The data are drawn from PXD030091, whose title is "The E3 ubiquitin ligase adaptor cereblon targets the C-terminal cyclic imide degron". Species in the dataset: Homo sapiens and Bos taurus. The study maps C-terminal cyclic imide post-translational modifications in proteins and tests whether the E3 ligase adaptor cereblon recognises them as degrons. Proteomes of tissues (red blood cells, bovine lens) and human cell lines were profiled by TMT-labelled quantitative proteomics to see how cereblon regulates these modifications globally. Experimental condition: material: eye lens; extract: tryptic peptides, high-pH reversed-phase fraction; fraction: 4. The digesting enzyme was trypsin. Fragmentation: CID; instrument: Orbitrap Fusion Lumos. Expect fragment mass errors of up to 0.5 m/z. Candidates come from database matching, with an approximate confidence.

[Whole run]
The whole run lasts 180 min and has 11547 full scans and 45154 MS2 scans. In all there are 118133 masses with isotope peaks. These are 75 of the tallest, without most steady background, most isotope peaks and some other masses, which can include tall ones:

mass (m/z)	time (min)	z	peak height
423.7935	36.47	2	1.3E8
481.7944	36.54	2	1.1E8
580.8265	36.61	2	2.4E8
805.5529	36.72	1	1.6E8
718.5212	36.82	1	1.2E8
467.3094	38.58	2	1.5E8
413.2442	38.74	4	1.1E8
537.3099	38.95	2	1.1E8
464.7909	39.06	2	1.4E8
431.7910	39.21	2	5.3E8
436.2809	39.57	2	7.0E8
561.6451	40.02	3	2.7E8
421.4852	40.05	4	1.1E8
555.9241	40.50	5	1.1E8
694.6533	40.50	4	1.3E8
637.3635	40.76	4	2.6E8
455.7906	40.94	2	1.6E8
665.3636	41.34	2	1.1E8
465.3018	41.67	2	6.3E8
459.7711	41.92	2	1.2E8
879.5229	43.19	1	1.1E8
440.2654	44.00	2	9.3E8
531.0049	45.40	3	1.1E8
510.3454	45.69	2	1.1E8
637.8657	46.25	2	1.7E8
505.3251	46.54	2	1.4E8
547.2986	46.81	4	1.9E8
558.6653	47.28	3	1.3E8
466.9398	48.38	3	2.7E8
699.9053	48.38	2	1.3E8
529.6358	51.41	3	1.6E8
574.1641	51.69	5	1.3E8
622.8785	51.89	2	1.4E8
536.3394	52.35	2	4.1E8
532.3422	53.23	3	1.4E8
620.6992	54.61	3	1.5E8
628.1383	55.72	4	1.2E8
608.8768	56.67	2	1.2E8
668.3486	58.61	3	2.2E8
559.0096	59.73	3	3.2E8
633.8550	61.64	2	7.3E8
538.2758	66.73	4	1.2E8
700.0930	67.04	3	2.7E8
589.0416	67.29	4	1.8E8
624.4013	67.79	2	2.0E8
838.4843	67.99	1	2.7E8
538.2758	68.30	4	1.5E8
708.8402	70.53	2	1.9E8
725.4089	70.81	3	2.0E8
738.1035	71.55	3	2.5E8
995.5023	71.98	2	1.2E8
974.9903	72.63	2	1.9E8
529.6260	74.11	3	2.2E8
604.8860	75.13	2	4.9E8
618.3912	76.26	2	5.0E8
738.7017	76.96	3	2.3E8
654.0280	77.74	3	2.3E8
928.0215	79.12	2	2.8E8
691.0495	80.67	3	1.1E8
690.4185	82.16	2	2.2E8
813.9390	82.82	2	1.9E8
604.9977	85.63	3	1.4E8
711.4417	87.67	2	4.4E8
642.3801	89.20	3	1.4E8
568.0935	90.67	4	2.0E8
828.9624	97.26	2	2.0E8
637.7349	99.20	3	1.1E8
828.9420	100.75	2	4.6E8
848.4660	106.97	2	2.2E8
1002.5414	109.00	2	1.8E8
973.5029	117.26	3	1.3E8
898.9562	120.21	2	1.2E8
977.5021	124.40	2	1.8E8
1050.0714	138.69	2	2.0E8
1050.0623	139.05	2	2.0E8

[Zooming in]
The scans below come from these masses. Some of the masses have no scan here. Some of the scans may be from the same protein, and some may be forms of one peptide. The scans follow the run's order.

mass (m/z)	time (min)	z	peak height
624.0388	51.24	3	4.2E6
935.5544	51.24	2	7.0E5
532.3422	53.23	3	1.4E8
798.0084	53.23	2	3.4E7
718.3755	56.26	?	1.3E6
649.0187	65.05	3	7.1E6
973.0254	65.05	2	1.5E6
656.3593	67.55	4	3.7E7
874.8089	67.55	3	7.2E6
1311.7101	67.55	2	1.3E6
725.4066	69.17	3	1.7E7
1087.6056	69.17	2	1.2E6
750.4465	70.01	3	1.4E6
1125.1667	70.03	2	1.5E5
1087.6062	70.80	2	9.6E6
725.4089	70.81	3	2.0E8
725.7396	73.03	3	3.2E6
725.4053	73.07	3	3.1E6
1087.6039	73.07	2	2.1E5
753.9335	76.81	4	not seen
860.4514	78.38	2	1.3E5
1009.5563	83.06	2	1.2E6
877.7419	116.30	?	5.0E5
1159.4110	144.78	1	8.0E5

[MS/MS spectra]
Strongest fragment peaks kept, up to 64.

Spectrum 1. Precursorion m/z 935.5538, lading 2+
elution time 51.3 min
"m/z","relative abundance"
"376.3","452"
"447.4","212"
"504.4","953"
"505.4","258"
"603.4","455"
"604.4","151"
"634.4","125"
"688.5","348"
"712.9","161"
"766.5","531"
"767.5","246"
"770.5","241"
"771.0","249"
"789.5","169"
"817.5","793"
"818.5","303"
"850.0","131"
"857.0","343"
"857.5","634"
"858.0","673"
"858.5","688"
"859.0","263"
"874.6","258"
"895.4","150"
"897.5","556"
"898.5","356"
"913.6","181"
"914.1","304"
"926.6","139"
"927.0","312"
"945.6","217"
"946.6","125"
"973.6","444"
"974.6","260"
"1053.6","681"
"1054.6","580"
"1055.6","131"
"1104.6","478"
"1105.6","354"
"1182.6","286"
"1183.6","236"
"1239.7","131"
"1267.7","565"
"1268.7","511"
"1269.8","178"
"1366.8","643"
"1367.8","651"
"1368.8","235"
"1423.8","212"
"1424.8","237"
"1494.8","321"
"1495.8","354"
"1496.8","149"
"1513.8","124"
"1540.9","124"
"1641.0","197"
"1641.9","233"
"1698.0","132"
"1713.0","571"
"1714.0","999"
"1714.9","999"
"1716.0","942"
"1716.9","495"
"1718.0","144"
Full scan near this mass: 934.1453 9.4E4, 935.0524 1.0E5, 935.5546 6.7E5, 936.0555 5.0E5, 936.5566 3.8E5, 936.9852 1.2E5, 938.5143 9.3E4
Matched peaks:
- 376.3: y1 +K[TMT6plex]
- 447.4: y2 +A
- 504.4: y3 +G
- 603.4: y4 +V
- 766.5: y5 +Y
- 897.5: y6 +M
- 1053.6: y8 +GV
- 1182.6: y9 +E
- 770.5: y10 2+ +K[TMT6plex]
- 688.5: b2 +[TMT6plex]-TK[TMT6plex]
- 817.5: b3 +E
- 874.6: b4 +G
- 973.6: b5 +V
- 1104.6: b6 +M
- 1267.7: b7 +Y
- 634.4: b7 2+
- 1366.8: b8 +V
- 1423.8: b9 +G
- 1494.8: b10 +A
- 857.5: b4-NH3
- 789.5: a3
- 945.6: a5
- 1239.7: a7
- 927.0: prec-H2O 2+
- 505.4: y3 isotope
- 604.4: y4 isotope
- 767.5: y5 isotope
- 818.5: b3 isotope
- 898.5: y6 isotope
- 974.6: b5 isotope
- 1054.6: y8 isotope
- 1105.6: b6 isotope
- 1183.6: y9 isotope
- 1268.7: b7 isotope
- 1367.8: b8 isotope
- 1424.8: b9 isotope
- 1495.8: b10 isotope
Peptide: [TMT6plex]-TK[TMT6plex]EGVMYVGAK[TMT6plex] (very high)

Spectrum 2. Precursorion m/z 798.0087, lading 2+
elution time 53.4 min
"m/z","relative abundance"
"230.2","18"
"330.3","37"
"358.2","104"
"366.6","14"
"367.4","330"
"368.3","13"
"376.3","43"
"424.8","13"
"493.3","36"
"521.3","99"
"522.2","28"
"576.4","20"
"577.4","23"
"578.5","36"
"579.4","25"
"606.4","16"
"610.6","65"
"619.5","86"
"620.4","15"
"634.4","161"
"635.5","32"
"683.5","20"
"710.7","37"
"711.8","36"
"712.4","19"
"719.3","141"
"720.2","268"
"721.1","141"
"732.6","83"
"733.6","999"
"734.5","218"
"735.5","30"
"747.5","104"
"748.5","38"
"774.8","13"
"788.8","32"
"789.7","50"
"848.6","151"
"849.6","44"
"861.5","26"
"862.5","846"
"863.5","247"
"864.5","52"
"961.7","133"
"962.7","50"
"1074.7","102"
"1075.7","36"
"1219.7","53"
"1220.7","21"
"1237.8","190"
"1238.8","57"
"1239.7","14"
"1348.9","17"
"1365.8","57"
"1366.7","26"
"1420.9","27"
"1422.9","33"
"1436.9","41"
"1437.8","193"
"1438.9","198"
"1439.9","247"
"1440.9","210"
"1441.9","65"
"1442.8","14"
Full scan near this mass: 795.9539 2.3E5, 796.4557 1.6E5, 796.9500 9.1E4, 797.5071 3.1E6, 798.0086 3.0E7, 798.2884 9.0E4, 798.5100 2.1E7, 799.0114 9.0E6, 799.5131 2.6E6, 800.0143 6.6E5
Matched peaks:
- 376.3: y1 +K[TMT6plex]
- 733.6: y2 +K[TMT6plex]
- 848.6: y3 +D
- 961.7: y4 +L
- 1074.7: y5 +L
- 1237.8: y6 +Y
- 619.5: y6 2+
- 358.2: b1 +[TMT6plex]-Q
- 521.3: b2 +Y
- 634.4: b3 +L
- 747.5: b4 +L
- 862.5: b5 +D
- 1219.7: b6 +K[TMT6plex]
- 330.3: a1
- 493.3: a2
- 606.4: a3
- 522.2: b2 isotope
- 635.5: b3 isotope
- 734.5: y2 isotope
- 748.5: b4 isotope
- 849.6: y3 isotope
- 863.5: b5 isotope
- 962.7: y4 isotope
- 1075.7: y5 isotope
- 1238.8: y6 isotope
Peptide: [TMT6plex]-QYLLDK[TMT6plex]K[TMT6plex] (very high)

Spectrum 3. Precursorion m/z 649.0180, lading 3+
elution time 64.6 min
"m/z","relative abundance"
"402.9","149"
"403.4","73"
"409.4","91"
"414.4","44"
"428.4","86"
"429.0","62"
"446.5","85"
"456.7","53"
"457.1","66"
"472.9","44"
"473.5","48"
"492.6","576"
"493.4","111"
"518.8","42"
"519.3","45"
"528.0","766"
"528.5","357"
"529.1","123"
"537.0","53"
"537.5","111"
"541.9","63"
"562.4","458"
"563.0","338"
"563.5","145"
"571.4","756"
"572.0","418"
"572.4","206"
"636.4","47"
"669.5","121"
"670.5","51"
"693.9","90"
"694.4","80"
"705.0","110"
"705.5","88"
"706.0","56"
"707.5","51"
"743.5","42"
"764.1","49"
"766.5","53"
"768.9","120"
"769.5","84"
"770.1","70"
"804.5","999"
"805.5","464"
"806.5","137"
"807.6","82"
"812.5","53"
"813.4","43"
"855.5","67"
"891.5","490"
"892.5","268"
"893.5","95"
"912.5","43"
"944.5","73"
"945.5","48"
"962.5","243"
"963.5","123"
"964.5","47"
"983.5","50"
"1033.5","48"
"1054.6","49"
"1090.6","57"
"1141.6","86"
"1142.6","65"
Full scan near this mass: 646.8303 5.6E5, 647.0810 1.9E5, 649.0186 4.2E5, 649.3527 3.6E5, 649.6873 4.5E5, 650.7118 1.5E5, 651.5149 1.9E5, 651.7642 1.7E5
Matched peaks:
- 409.4: y3 +SFR
- 636.4: y5 +VQ
- 707.5: y6 +A
- 804.5: y7 +P
- 402.9: y7 2+
- 891.5: y8 +S
- 446.5: y8 2+
- 962.5: y9 +A
- 1033.5: y10 +A
- 1090.6: y11 +G
- 669.5: b4
- 855.5: b5 +W
- 428.4: b5 2+
- 912.5: b6 +G
- 983.5: b7 +A
- 492.6: b7 2+
- 1054.6: b8 +A
- 528.0: b8 2+
- 1141.6: b9 +S
- 571.4: b9 2+
- 705.0: b12 2+ +PAV
- 768.9: b13 2+ +Q
- 812.5: b14 2+ +S
- 944.5: y9-H2O
- 562.4: b9-H2O 2+
- 670.5: b4 isotope
- 805.5: y7 isotope
- 892.5: y8 isotope
- 963.5: y9 isotope
- 1142.6: b9 isotope
Peptide: K[TMT6plex]PVDWGAASPAVQSFR (high) or [TMT6plex]-KPVDWGAASPAVQSFR (very low)
Same sequence; the site is what is uncertain.

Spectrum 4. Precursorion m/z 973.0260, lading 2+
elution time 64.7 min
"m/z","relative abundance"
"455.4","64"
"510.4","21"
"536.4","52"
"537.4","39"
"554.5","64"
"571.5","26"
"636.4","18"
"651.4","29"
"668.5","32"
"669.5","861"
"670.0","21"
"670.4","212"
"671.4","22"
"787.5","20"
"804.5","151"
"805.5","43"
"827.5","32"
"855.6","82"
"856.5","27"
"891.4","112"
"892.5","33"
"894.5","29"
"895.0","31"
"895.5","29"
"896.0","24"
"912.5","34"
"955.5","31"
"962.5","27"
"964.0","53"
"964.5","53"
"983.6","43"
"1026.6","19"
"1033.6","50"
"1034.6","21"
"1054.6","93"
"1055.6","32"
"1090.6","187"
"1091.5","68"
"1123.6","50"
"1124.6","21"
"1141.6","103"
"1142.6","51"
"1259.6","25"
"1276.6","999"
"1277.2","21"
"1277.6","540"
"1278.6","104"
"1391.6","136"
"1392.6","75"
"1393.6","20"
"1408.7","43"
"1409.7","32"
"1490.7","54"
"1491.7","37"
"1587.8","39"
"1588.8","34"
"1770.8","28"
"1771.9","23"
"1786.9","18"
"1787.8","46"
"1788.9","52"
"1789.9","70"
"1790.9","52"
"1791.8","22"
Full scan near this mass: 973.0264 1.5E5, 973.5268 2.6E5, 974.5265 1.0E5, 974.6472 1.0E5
Same neutral mass as scan 3, at another charge and at about the same time. The peaks in common include scan 3's b8, b9, y5, y7, y8, y9, y10 and y11.
Matched peaks:
- 636.4: y5
- 804.5: y7 +PA
- 891.4: y8 +S
- 962.5: y9 +A
- 1033.6: y10 +A
- 1090.6: y11 +G
- 1276.6: y12 +W
- 1391.6: y13 +D
- 1490.7: y14 +V
- 1587.8: y15 +P
- 455.4: b2 +K[TMT6plex]P
- 554.5: b3 +V
- 669.5: b4 +D
- 855.6: b5 +W
- 912.5: b6 +G
- 983.6: b7 +A
- 1054.6: b8 +A
- 1141.6: b9 +S
- 1408.7: b12 +PAV
- 1770.8: b15 +QSF
- 787.5: y7-NH3
- 1259.6: y12-NH3
- 536.4: b3-H2O
- 651.4: b4-H2O
- 894.5: b6-H2O
- 895.5: b6-NH3
- 1123.6: b9-H2O
- 827.5: a5
- 955.5: a7
- 1026.6: a8
- 964.0: prec-H2O 2+
- 805.5: y7 isotope
- 856.5: b5 isotope
- 892.5: y8 isotope
- 1034.6: y10 isotope
- 1055.6: b8 isotope
- 1091.5: y11 isotope
- 1142.6: b9 isotope
- 1392.6: y13 isotope
- 1409.7: b12 isotope
- 1491.7: y14 isotope
- 1588.8: y15 isotope
- 1771.9: b15 isotope
Peptide: K[TMT6plex]PVDWGAASPAVQSFR (high)

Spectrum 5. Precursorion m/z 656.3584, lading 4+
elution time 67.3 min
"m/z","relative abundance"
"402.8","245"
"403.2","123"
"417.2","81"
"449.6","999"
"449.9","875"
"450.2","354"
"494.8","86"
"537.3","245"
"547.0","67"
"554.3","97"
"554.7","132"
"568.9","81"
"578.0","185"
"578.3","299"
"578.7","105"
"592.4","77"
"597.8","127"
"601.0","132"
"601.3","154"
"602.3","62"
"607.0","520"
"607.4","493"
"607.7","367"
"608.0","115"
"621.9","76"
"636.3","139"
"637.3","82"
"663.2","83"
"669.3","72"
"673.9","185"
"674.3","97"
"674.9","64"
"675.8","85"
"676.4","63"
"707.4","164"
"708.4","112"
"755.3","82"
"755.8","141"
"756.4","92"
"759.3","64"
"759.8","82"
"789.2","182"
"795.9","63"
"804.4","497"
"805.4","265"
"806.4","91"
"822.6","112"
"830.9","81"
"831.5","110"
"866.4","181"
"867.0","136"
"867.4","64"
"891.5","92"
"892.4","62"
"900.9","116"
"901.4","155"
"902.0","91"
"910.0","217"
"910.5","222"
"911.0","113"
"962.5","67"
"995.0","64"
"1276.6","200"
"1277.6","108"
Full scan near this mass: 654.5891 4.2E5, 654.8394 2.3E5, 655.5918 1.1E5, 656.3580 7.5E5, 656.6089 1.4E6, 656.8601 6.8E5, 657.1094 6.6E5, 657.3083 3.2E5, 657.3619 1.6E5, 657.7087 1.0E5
Relative to scan 4, the neutral mass is about 677.37 Da heavier. Recurring here: that scan's y5, y7, y8, y9 and y12.
Matched peaks:
- 537.3: y4
- 636.3: y5 +V
- 707.4: y6 +A
- 804.4: y7 +P
- 402.8: y7 2+
- 891.5: y8 +S
- 962.5: y9 +A
- 1276.6: y12 +WGA
- 673.9: b7 2+
- 795.9: b9 2+ +WG
- 831.5: b10 2+ +A
- 866.4: b11 2+ +A
- 910.5: b12 2+ +S
- 607.0: b12 3+
- 805.4: y7 isotope
- 892.4: y8 isotope
- 1277.6: y12 isotope
Peptide: [TMT6plex]-EYRK[TMT6plex]PVDWGAASPAVQSFR (very high)

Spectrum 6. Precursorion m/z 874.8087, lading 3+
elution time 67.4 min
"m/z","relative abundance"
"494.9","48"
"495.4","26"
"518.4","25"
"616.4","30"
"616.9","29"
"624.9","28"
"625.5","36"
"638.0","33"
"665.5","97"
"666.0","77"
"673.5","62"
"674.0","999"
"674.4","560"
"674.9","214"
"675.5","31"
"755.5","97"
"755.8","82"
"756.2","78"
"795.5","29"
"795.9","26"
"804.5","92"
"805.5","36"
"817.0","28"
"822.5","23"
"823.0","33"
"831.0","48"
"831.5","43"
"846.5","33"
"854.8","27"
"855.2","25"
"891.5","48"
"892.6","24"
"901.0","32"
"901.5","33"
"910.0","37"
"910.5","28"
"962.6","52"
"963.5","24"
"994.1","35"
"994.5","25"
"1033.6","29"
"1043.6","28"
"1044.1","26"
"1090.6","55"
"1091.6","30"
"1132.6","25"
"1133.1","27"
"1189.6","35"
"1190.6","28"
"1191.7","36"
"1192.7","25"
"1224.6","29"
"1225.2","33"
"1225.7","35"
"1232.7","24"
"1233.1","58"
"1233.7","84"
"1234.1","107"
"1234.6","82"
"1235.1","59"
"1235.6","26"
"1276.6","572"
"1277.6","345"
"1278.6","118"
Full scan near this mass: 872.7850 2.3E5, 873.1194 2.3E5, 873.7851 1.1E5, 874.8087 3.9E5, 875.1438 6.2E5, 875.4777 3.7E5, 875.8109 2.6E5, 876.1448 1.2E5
Same neutral mass as scan 5, in a different charge state and at about the same time. Shared peaks include scan 5's b7 2+, b9 2+, b10 2+, b12 2+, y7, y8, y9 and y12.
Matched peaks:
- 804.5: y7
- 891.5: y8 +S
- 962.6: y9 +A
- 1033.6: y10 +A
- 1090.6: y11 +G
- 1276.6: y12 +W
- 755.5: y18 3+
- 674.0: b7 2+
- 795.5: b9 2+ +WG
- 831.0: b10 2+ +A
- 910.0: b12 2+ +AS
- 994.1: b14 2+ +PA
- 1043.6: b15 2+ +V
- 1224.6: b18 2+ +QSF
- 805.5: y7 isotope
- 892.6: y8 isotope
- 963.5: y9 isotope
- 1091.6: y11 isotope
- 1277.6: y12 isotope
Peptide: [TMT6plex]-EYRK[TMT6plex]PVDWGAASPAVQSFR (very high)

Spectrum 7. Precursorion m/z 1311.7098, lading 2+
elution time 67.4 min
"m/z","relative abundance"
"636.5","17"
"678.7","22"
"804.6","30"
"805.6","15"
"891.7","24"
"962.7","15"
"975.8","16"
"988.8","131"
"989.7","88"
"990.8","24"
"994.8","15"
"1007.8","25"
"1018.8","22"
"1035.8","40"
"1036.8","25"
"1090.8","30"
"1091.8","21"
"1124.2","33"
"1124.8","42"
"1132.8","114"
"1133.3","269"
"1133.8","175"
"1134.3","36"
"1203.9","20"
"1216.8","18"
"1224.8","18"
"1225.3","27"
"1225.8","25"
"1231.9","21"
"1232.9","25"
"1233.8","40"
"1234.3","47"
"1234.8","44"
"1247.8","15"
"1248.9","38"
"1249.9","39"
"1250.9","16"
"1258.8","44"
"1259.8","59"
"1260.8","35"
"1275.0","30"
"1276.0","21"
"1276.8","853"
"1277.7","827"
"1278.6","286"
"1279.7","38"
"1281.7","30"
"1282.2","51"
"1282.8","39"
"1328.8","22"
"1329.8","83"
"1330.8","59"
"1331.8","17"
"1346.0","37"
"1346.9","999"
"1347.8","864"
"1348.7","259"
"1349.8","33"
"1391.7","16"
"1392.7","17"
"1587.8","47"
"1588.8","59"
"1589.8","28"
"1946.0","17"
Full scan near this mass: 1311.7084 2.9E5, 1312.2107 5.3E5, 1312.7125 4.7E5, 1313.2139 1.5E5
The same neutral mass as scan 5, in a different charge state and at about the same time. The peaks in common include scan 5's y5, y7, y8 and y12.
Matched peaks:
- 636.5: y5
- 804.6: y7 +PA
- 891.7: y8 +S
- 1090.8: y11 +GAA
- 1276.8: y12 +W
- 1587.8: y15 +PVD
- 678.7: b3 +[TMT6plex]-EYR
- 1035.8: b4 +K[TMT6plex]
- 1132.8: b5 +P
- 1231.9: b6 +V
- 1346.9: b7 +D
- 1258.8: y12-H2O
- 1259.8: y12-NH3
- 1018.8: b4-NH3
- 1328.8: b7-H2O
- 1329.8: b7-NH3
- 1007.8: a4
- 1203.9: a6
- 805.6: y7 isotope
- 1036.8: b4 isotope
- 1091.8: y11 isotope
- 1260.8: y12-NH3 isotope
- 1277.7: y12 isotope
- 1330.8: b7-NH3 isotope
- 1347.8: b7 isotope
Peptide: [TMT6plex]-EYRK[TMT6plex]PVDWGAASPAVQSFR (very high)

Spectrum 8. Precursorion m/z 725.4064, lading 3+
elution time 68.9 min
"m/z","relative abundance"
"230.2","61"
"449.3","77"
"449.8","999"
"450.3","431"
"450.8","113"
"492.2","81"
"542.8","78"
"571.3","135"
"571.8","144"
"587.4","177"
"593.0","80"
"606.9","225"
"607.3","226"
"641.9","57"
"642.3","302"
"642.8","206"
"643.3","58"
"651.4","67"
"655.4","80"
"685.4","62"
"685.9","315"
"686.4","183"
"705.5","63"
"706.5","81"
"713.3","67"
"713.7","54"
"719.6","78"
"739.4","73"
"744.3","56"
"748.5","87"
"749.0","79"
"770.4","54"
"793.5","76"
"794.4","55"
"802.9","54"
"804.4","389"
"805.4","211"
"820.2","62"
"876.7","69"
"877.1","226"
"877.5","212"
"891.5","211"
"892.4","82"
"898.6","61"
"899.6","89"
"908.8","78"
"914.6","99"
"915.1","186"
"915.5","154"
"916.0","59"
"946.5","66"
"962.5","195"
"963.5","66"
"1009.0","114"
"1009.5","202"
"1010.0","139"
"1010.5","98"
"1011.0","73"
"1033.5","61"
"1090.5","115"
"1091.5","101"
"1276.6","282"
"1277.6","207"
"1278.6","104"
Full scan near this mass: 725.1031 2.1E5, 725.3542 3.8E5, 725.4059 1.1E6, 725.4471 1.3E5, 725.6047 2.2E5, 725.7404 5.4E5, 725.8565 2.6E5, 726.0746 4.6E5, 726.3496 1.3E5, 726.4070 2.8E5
Compared with scan 4, the neutral mass is about 229.16 Da heavier. Shared peaks include that scan's y7, y8, y9, y10, y11 and y12. Moved by the same mass: that scan's b4 to 898.6.
Matched peaks:
- 804.4: y7
- 891.5: y8 +S
- 962.5: y9 +A
- 1033.5: y10 +A
- 1090.5: y11 +G
- 1276.6: y12 +W
- 587.4: b1 +[TMT6plex]-K[TMT6plex]
- 898.6: b4 +PVD
- 449.8: b4 2+
- 542.8: b5 2+ +W
- 571.8: b6 2+ +G
- 607.3: b7 2+ +A
- 642.3: b8 2+ +A
- 685.9: b9 2+ +S
- 770.4: b11 2+ +PA
- 719.6: prec-H2O 3+
- 805.4: y7 isotope
- 892.4: y8 isotope
- 963.5: y9 isotope
- 1091.5: y11 isotope
- 1277.6: y12 isotope
Peptide: [TMT6plex]-K[TMT6plex]PVDWGAASPAVQSFR (very high)

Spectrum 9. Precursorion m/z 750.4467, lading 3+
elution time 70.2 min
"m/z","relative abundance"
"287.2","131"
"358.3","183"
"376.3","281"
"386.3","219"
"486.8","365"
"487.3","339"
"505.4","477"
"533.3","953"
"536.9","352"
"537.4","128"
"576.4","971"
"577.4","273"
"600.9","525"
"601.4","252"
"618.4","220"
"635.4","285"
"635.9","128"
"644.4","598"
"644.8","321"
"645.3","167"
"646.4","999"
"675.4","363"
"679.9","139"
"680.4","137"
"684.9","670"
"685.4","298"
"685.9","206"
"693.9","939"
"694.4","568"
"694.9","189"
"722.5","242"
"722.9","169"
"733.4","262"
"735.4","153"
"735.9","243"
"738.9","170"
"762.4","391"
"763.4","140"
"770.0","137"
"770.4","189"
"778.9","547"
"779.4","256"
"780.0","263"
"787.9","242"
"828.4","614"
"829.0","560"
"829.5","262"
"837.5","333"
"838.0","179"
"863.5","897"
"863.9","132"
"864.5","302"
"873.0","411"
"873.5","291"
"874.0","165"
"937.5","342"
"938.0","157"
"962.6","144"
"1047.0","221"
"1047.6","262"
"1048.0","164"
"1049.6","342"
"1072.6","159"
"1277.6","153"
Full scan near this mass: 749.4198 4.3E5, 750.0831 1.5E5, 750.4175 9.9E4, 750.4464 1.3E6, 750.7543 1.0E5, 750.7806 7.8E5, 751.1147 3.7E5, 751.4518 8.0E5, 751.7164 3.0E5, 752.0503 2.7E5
Matched peaks:
- 376.3: y1 +K[TMT6plex]
- 505.4: y2 +E
- 576.4: y3 +A
- 675.4: y4 +V
- 762.4: y5 +S
- 863.5: y6 +T
- 962.6: y7 +V
- 1049.6: y8 +S
- 1072.6: b6
- 536.9: b6 2+
- 600.9: b7 2+ +Q
- 644.4: b8 2+ +S
- 693.9: b9 2+ +V
- 787.9: b11 2+ +TS
- 837.5: b12 2+ +V
- 873.0: b13 2+ +A
- 937.5: b14 2+ +E
- 358.3: y1-H2O
- 635.4: b8-H2O 2+
- 684.9: b9-H2O 2+
- 735.4: b10-H2O 2+
- 778.9: b11-H2O 2+
- 828.4: b12-H2O 2+
- 487.3: b5 2+ or y2-H2O
- 577.4: y3 isotope
- 763.4: y5 isotope
Peptide: [TMT6plex]-TK[TMT6plex]EGVVQSVTSVAEK[TMT6plex] (very high)

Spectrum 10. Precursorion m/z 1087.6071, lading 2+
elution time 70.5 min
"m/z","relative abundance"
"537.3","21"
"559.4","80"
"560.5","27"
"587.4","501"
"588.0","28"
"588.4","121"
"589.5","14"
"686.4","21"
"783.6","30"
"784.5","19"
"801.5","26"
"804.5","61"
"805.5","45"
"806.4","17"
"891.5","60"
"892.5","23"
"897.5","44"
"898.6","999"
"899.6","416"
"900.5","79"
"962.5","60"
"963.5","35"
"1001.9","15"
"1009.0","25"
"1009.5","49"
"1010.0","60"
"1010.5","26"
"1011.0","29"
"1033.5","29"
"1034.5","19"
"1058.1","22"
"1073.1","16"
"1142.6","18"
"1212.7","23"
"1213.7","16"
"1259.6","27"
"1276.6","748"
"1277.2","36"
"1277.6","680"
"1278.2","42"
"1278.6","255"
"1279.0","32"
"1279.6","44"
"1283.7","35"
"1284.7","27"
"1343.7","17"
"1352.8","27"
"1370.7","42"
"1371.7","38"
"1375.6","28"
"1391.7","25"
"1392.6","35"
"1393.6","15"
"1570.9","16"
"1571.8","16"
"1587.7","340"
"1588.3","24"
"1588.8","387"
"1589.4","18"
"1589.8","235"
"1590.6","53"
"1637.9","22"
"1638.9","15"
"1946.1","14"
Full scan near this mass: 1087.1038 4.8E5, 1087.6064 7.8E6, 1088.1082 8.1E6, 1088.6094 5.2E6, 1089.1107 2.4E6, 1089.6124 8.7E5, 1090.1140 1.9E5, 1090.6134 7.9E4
The same neutral mass as scan 8, in a different charge state, but 2 min later. Shared peaks include scan 8's b1, b4, y7, y8, y9, y10 and y12.
Matched peaks:
- 537.3: y4
- 804.5: y7 +PAV
- 891.5: y8 +S
- 962.5: y9 +A
- 1033.5: y10 +A
- 1276.6: y12 +WG
- 1391.7: y13 +D
- 1587.7: y15 +PV
- 587.4: b1 +[TMT6plex]-K[TMT6plex]
- 783.6: b3 +PV
- 898.6: b4 +D
- 1212.7: b7 +WGA
- 1283.7: b8 +A
- 1370.7: b9 +S
- 1637.9: b12 +PAV
- 1259.6: y12-NH3
- 1352.8: b9-H2O
- 559.4: a1
- 784.5: b3 isotope
- 892.5: y8 isotope
- 899.6: b4 isotope
- 963.5: y9 isotope
- 1034.5: y10 isotope
- 1213.7: b7 isotope
- 1284.7: b8 isotope
- 1371.7: b9 isotope
- 1638.9: b12 isotope
Peptide: [TMT6plex]-K[TMT6plex]PVDWGAASPAVQSFR (very high)

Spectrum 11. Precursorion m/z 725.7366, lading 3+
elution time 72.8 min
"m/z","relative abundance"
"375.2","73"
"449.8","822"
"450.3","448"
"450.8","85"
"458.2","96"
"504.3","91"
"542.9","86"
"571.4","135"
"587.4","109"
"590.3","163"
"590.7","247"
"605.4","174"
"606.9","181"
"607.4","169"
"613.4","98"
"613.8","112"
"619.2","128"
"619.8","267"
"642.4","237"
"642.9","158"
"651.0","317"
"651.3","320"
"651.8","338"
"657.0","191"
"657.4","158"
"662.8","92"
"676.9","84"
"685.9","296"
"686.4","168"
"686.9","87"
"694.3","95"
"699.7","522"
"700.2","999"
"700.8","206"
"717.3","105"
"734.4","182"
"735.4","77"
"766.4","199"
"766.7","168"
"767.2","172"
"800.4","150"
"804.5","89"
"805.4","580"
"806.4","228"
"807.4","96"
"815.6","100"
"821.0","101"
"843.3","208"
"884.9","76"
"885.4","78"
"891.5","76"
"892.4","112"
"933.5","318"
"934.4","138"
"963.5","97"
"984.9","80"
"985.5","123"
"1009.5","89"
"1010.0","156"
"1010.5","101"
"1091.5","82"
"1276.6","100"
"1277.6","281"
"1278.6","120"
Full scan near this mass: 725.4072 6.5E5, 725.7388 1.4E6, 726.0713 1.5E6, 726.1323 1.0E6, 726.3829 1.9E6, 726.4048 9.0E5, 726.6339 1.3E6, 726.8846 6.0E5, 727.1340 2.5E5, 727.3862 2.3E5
Relative to scan 8, this peptide measures about 0.99 Da heavier. The peaks in common include scan 8's b1, b4 2+, b5 2+, b6 2+, b7 2+, b8 2+ and b9 2+.
Matched peaks:
- 805.4: y7
- 892.4: y8 +S
- 963.5: y9 +A
- 1091.5: y11 +GA
- 1277.6: y12 +W
- 587.4: b1 +[TMT6plex]-K[TMT6plex]
- 449.8: b4 2+ +PVD
- 542.9: b5 2+ +W
- 571.4: b6 2+ +G
- 606.9: b7 2+ +A
- 642.4: b8 2+ +A
- 685.9: b9 2+ +S
- 734.4: b10 2+ +P
- 619.2: y5-H2O
- 806.4: y7 isotope
- 1278.6: y12 isotope
Peptide: [TMT6plex]-K[TMT6plex]PVDWGAASPAVQ[Deamidated]SFR (high)

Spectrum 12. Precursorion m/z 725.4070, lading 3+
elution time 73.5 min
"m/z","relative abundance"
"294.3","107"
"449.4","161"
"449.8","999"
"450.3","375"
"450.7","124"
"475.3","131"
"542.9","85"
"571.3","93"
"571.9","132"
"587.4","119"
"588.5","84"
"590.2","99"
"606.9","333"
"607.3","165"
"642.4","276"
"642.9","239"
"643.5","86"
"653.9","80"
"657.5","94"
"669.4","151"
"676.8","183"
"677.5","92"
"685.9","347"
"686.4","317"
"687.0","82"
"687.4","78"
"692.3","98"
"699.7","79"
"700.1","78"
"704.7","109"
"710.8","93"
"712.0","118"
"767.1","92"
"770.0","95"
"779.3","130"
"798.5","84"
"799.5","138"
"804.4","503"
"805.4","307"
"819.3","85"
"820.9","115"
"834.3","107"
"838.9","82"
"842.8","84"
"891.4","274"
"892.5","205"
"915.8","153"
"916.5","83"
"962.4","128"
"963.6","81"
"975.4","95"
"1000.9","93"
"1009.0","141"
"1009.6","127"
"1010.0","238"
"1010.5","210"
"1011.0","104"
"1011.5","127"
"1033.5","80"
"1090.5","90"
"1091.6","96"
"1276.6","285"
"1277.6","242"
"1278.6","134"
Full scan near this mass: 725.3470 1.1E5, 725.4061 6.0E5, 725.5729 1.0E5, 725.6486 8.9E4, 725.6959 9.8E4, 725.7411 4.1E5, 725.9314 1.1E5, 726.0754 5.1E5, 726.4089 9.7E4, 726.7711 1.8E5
The same neutral mass as scan 10, in a different charge state, but 3 min later. The peaks in common include scan 10's b1, y7, y8, y9, y10 and y12.
Matched peaks:
- 804.4: y7
- 891.4: y8 +S
- 962.4: y9 +A
- 1033.5: y10 +A
- 1090.5: y11 +G
- 1276.6: y12 +W
- 587.4: b1 +[TMT6plex]-K[TMT6plex]
- 294.3: b1 2+
- 449.8: b4 2+ +PVD
- 542.9: b5 2+ +W
- 571.3: b6 2+ +G
- 606.9: b7 2+ +A
- 642.4: b8 2+ +A
- 685.9: b9 2+ +S
- 770.0: b11 2+ +PA
- 819.3: b12 2+ +V
- 1000.9: b15 2+ +QSF
- 805.4: y7 isotope
- 963.6: y9 isotope
- 1277.6: y12 isotope
Peptide: [TMT6plex]-K[TMT6plex]PVDWGAASPAVQSFR (very high)

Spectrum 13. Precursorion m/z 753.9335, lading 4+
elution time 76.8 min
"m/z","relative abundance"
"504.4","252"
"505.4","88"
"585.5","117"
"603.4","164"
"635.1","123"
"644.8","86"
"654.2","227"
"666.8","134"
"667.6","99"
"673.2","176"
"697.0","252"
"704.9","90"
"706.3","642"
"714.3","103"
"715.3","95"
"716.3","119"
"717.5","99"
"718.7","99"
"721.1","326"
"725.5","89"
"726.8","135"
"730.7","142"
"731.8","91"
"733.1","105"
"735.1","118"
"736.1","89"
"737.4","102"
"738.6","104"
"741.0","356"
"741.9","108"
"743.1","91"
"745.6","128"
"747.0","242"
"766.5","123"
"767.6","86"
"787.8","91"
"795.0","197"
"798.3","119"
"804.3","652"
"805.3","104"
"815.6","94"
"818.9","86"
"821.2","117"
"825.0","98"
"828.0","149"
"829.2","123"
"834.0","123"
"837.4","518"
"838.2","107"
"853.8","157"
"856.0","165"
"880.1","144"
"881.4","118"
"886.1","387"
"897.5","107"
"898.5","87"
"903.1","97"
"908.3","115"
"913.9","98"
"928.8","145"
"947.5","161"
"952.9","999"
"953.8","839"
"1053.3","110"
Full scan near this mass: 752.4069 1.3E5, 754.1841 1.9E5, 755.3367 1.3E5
Compared with scan 1, this peptide measures about 1142.61 Da heavier. Recurring here: scan 1's y3, y4, y5 and y6.
Matched peaks:
- 504.4: y3 +GAK[TMT6plex]
- 603.4: y4 +V
- 766.5: y5 +Y
- 897.5: y6 +M
- 821.2: y11 2+
- 886.1: y19 3+
- 815.6: b6
- 706.3: b14 3+
- 804.3: b16 3+ +MY
- 837.4: b17 3+ +V
- 505.4: y3 isotope
Peptide: [TMT6plex]-QGVTEAAEK[TMT6plex]TK[TMT6plex]EGVMYVGAK[TMT6plex] (very high)

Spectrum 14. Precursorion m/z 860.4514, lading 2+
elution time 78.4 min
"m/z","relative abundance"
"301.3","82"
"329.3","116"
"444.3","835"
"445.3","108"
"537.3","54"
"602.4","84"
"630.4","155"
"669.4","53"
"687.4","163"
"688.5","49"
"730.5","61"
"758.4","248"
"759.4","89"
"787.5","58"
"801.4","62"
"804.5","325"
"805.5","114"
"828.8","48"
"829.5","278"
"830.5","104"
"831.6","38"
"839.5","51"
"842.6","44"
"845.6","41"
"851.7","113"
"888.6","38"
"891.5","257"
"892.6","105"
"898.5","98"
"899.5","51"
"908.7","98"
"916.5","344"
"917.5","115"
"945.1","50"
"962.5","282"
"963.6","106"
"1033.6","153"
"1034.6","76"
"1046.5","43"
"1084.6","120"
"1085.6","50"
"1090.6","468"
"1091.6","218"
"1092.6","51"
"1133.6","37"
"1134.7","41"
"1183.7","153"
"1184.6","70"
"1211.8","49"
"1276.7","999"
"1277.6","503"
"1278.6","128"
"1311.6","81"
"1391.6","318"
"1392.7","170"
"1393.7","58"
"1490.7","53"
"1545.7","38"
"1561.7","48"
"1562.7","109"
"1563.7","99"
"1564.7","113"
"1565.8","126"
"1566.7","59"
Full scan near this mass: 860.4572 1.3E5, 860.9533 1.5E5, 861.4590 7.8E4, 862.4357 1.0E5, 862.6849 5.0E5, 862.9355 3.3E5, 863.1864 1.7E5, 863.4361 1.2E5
Against scan 3, the neutral mass is about 225.14 Da lighter. Shared peaks include that scan's y7, y8, y9, y10 and y11. Shifted by that mass: that scan's b4 to 444.3 (b2 here), b5 to 630.4 (b3 here), b6 to 687.4 (b4 here), b7 to 758.4 (b5 here), b8 to 829.5 (b6 here).
Matched peaks:
- 537.3: y4
- 804.5: y7 +PAV
- 891.5: y8 +S
- 962.5: y9 +A
- 1033.6: y10 +A
- 1090.6: y11 +G
- 1276.7: y12 +W
- 1391.6: y13 +D
- 329.3: b1 +[TMT6plex]-V
- 444.3: b2 +D
- 630.4: b3 +W
- 687.4: b4 +G
- 758.4: b5 +A
- 829.5: b6 +A
- 916.5: b7 +S
- 1084.6: b9 +PA
- 1183.7: b10 +V
- 1311.6: b11 +Q
- 1545.7: b13 +SF
- 787.5: y7-NH3
- 669.4: b4-H2O
- 898.5: b7-H2O
- 301.3: a1
- 602.4: a3
- 730.5: a5
- 801.4: a6
- 888.6: a7
- 851.7: prec-H2O 2+
- 445.3: b2 isotope
- 688.5: b4 isotope
- 759.4: b5 isotope
- 805.5: y7 isotope
- 830.5: b6 isotope
- 892.6: y8 isotope
- 917.5: b7 isotope
- 963.6: y9 isotope
- 1034.6: y10 isotope
- 1085.6: b9 isotope
- 1091.6: y11 isotope
- 1184.6: b10 isotope
- 1277.6: y12 isotope
- 1392.7: y13 isotope
Peptide: [TMT6plex]-VDWGAASPAVQSFR (very high)

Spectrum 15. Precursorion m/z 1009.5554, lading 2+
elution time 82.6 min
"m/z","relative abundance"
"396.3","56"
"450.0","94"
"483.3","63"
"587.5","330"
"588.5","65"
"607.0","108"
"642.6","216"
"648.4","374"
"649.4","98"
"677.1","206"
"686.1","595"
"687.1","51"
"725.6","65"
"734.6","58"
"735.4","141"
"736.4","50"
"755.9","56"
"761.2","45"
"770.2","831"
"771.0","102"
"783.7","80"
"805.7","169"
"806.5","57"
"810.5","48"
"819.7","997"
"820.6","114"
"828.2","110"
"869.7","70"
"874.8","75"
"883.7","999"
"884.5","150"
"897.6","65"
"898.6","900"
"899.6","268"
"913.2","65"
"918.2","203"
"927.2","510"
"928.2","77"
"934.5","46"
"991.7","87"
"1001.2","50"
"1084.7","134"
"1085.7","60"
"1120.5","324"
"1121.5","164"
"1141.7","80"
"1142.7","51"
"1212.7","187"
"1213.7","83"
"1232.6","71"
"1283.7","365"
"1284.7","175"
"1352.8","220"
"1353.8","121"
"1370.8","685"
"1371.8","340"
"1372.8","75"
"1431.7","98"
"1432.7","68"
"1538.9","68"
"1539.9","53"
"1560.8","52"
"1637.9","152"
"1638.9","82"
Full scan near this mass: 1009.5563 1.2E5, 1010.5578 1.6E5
Compared with scan 8, the neutral mass is about 156.10 Da lighter. Shared peaks include scan 8's b1, b4, b7 2+, b8 2+, b9 2+ and b11 2+. Shifted by that mass: that scan's y7 to 648.4 (y6 here), y8 to 735.4 (y7 here), y11 to 934.5 (y10 here), y12 to 1120.5 (y11 here).
Matched peaks:
- 648.4: y6
- 735.4: y7 +S
- 934.5: y10 +GAA
- 1120.5: y11 +W
- 1431.7: y14 +PVD
- 587.5: b1 +[TMT6plex]-K[TMT6plex]
- 783.7: b3 +PV
- 898.6: b4 +D
- 1084.7: b5 +W
- 1141.7: b6 +G
- 1212.7: b7 +A
- 607.0: b7 2+
- 1283.7: b8 +A
- 642.6: b8 2+
- 1370.8: b9 +S
- 686.1: b9 2+
- 734.6: b10 2+ +P
- 1538.9: b11 +A
- 770.2: b11 2+
- 1637.9: b12 +V
- 819.7: b12 2+
- 883.7: b13 2+ +Q
- 927.2: b14 2+ +S
- 1352.8: b9-H2O
- 588.5: b1 isotope
- 649.4: y6 isotope
- 736.4: y7 isotope
- 899.6: b4 isotope
- 1085.7: b5 isotope
- 1121.5: y11 isotope
- 1142.7: b6 isotope
- 1213.7: b7 isotope
- 1284.7: b8 isotope
- 1371.8: b9 isotope
- 1432.7: y14 isotope
- 1539.9: b11 isotope
- 1638.9: b12 isotope
Peptide: [TMT6plex]-K[TMT6plex]PVDWGAASPAVQSF (very high)

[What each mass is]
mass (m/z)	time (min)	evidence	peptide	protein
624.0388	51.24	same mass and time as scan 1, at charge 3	[TMT6plex]-TK[TMT6plex]EGVMYVGAK[TMT6plex]	SNCG
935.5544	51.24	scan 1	[TMT6plex]-TK[TMT6plex]EGVMYVGAK[TMT6plex]	SNCG
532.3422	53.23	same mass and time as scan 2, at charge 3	[TMT6plex]-QYLLDK[TMT6plex]K[TMT6plex]	CRYGS
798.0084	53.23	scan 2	[TMT6plex]-QYLLDK[TMT6plex]K[TMT6plex]	CRYGS
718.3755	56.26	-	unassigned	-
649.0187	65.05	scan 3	K[TMT6plex]PVDWGAASPAVQSFR (site uncertain)	CRYGS
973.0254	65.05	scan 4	K[TMT6plex]PVDWGAASPAVQSFR	CRYGS
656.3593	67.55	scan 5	[TMT6plex]-EYRK[TMT6plex]PVDWGAASPAVQSFR	CRYGS
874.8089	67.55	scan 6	[TMT6plex]-EYRK[TMT6plex]PVDWGAASPAVQSFR	CRYGS
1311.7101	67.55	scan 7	[TMT6plex]-EYRK[TMT6plex]PVDWGAASPAVQSFR	CRYGS
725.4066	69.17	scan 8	[TMT6plex]-K[TMT6plex]PVDWGAASPAVQSFR	CRYGS
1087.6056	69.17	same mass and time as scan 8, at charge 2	[TMT6plex]-K[TMT6plex]PVDWGAASPAVQSFR	CRYGS
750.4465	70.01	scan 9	[TMT6plex]-TK[TMT6plex]EGVVQSVTSVAEK[TMT6plex]	SNCG
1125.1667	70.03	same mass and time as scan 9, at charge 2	[TMT6plex]-TK[TMT6plex]EGVVQSVTSVAEK[TMT6plex]	SNCG
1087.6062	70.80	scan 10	[TMT6plex]-K[TMT6plex]PVDWGAASPAVQSFR	CRYGS
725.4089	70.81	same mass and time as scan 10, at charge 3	[TMT6plex]-K[TMT6plex]PVDWGAASPAVQSFR	CRYGS
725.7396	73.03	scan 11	[TMT6plex]-K[TMT6plex]PVDWGAASPAVQ[Deamidated]SFR	CRYGS
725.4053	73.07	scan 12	[TMT6plex]-K[TMT6plex]PVDWGAASPAVQSFR	CRYGS
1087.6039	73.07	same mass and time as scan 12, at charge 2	[TMT6plex]-K[TMT6plex]PVDWGAASPAVQSFR	CRYGS
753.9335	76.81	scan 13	[TMT6plex]-QGVTEAAEK[TMT6plex]TK[TMT6plex]EGVMYVGAK[TMT6plex]	SNCG
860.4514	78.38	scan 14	[TMT6plex]-VDWGAASPAVQSFR	CRYGS
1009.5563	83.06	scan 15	[TMT6plex]-K[TMT6plex]PVDWGAASPAVQSF	CRYGS
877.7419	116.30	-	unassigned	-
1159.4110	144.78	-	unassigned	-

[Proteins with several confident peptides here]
- Scans 1, 9 and 13: 3 peptides of Gamma-synuclein (SNCG, Q9NZ50). These scans cover residues 24-58 of its 127 residues.
- Scans 2, 3, 4, 5, 6, 7, 8, 10, 11, 12, 14 and 15: 5 peptides of Gamma-crystallin S (CRYGS, P06504). These scans cover residues 149-174 of its 178 residues.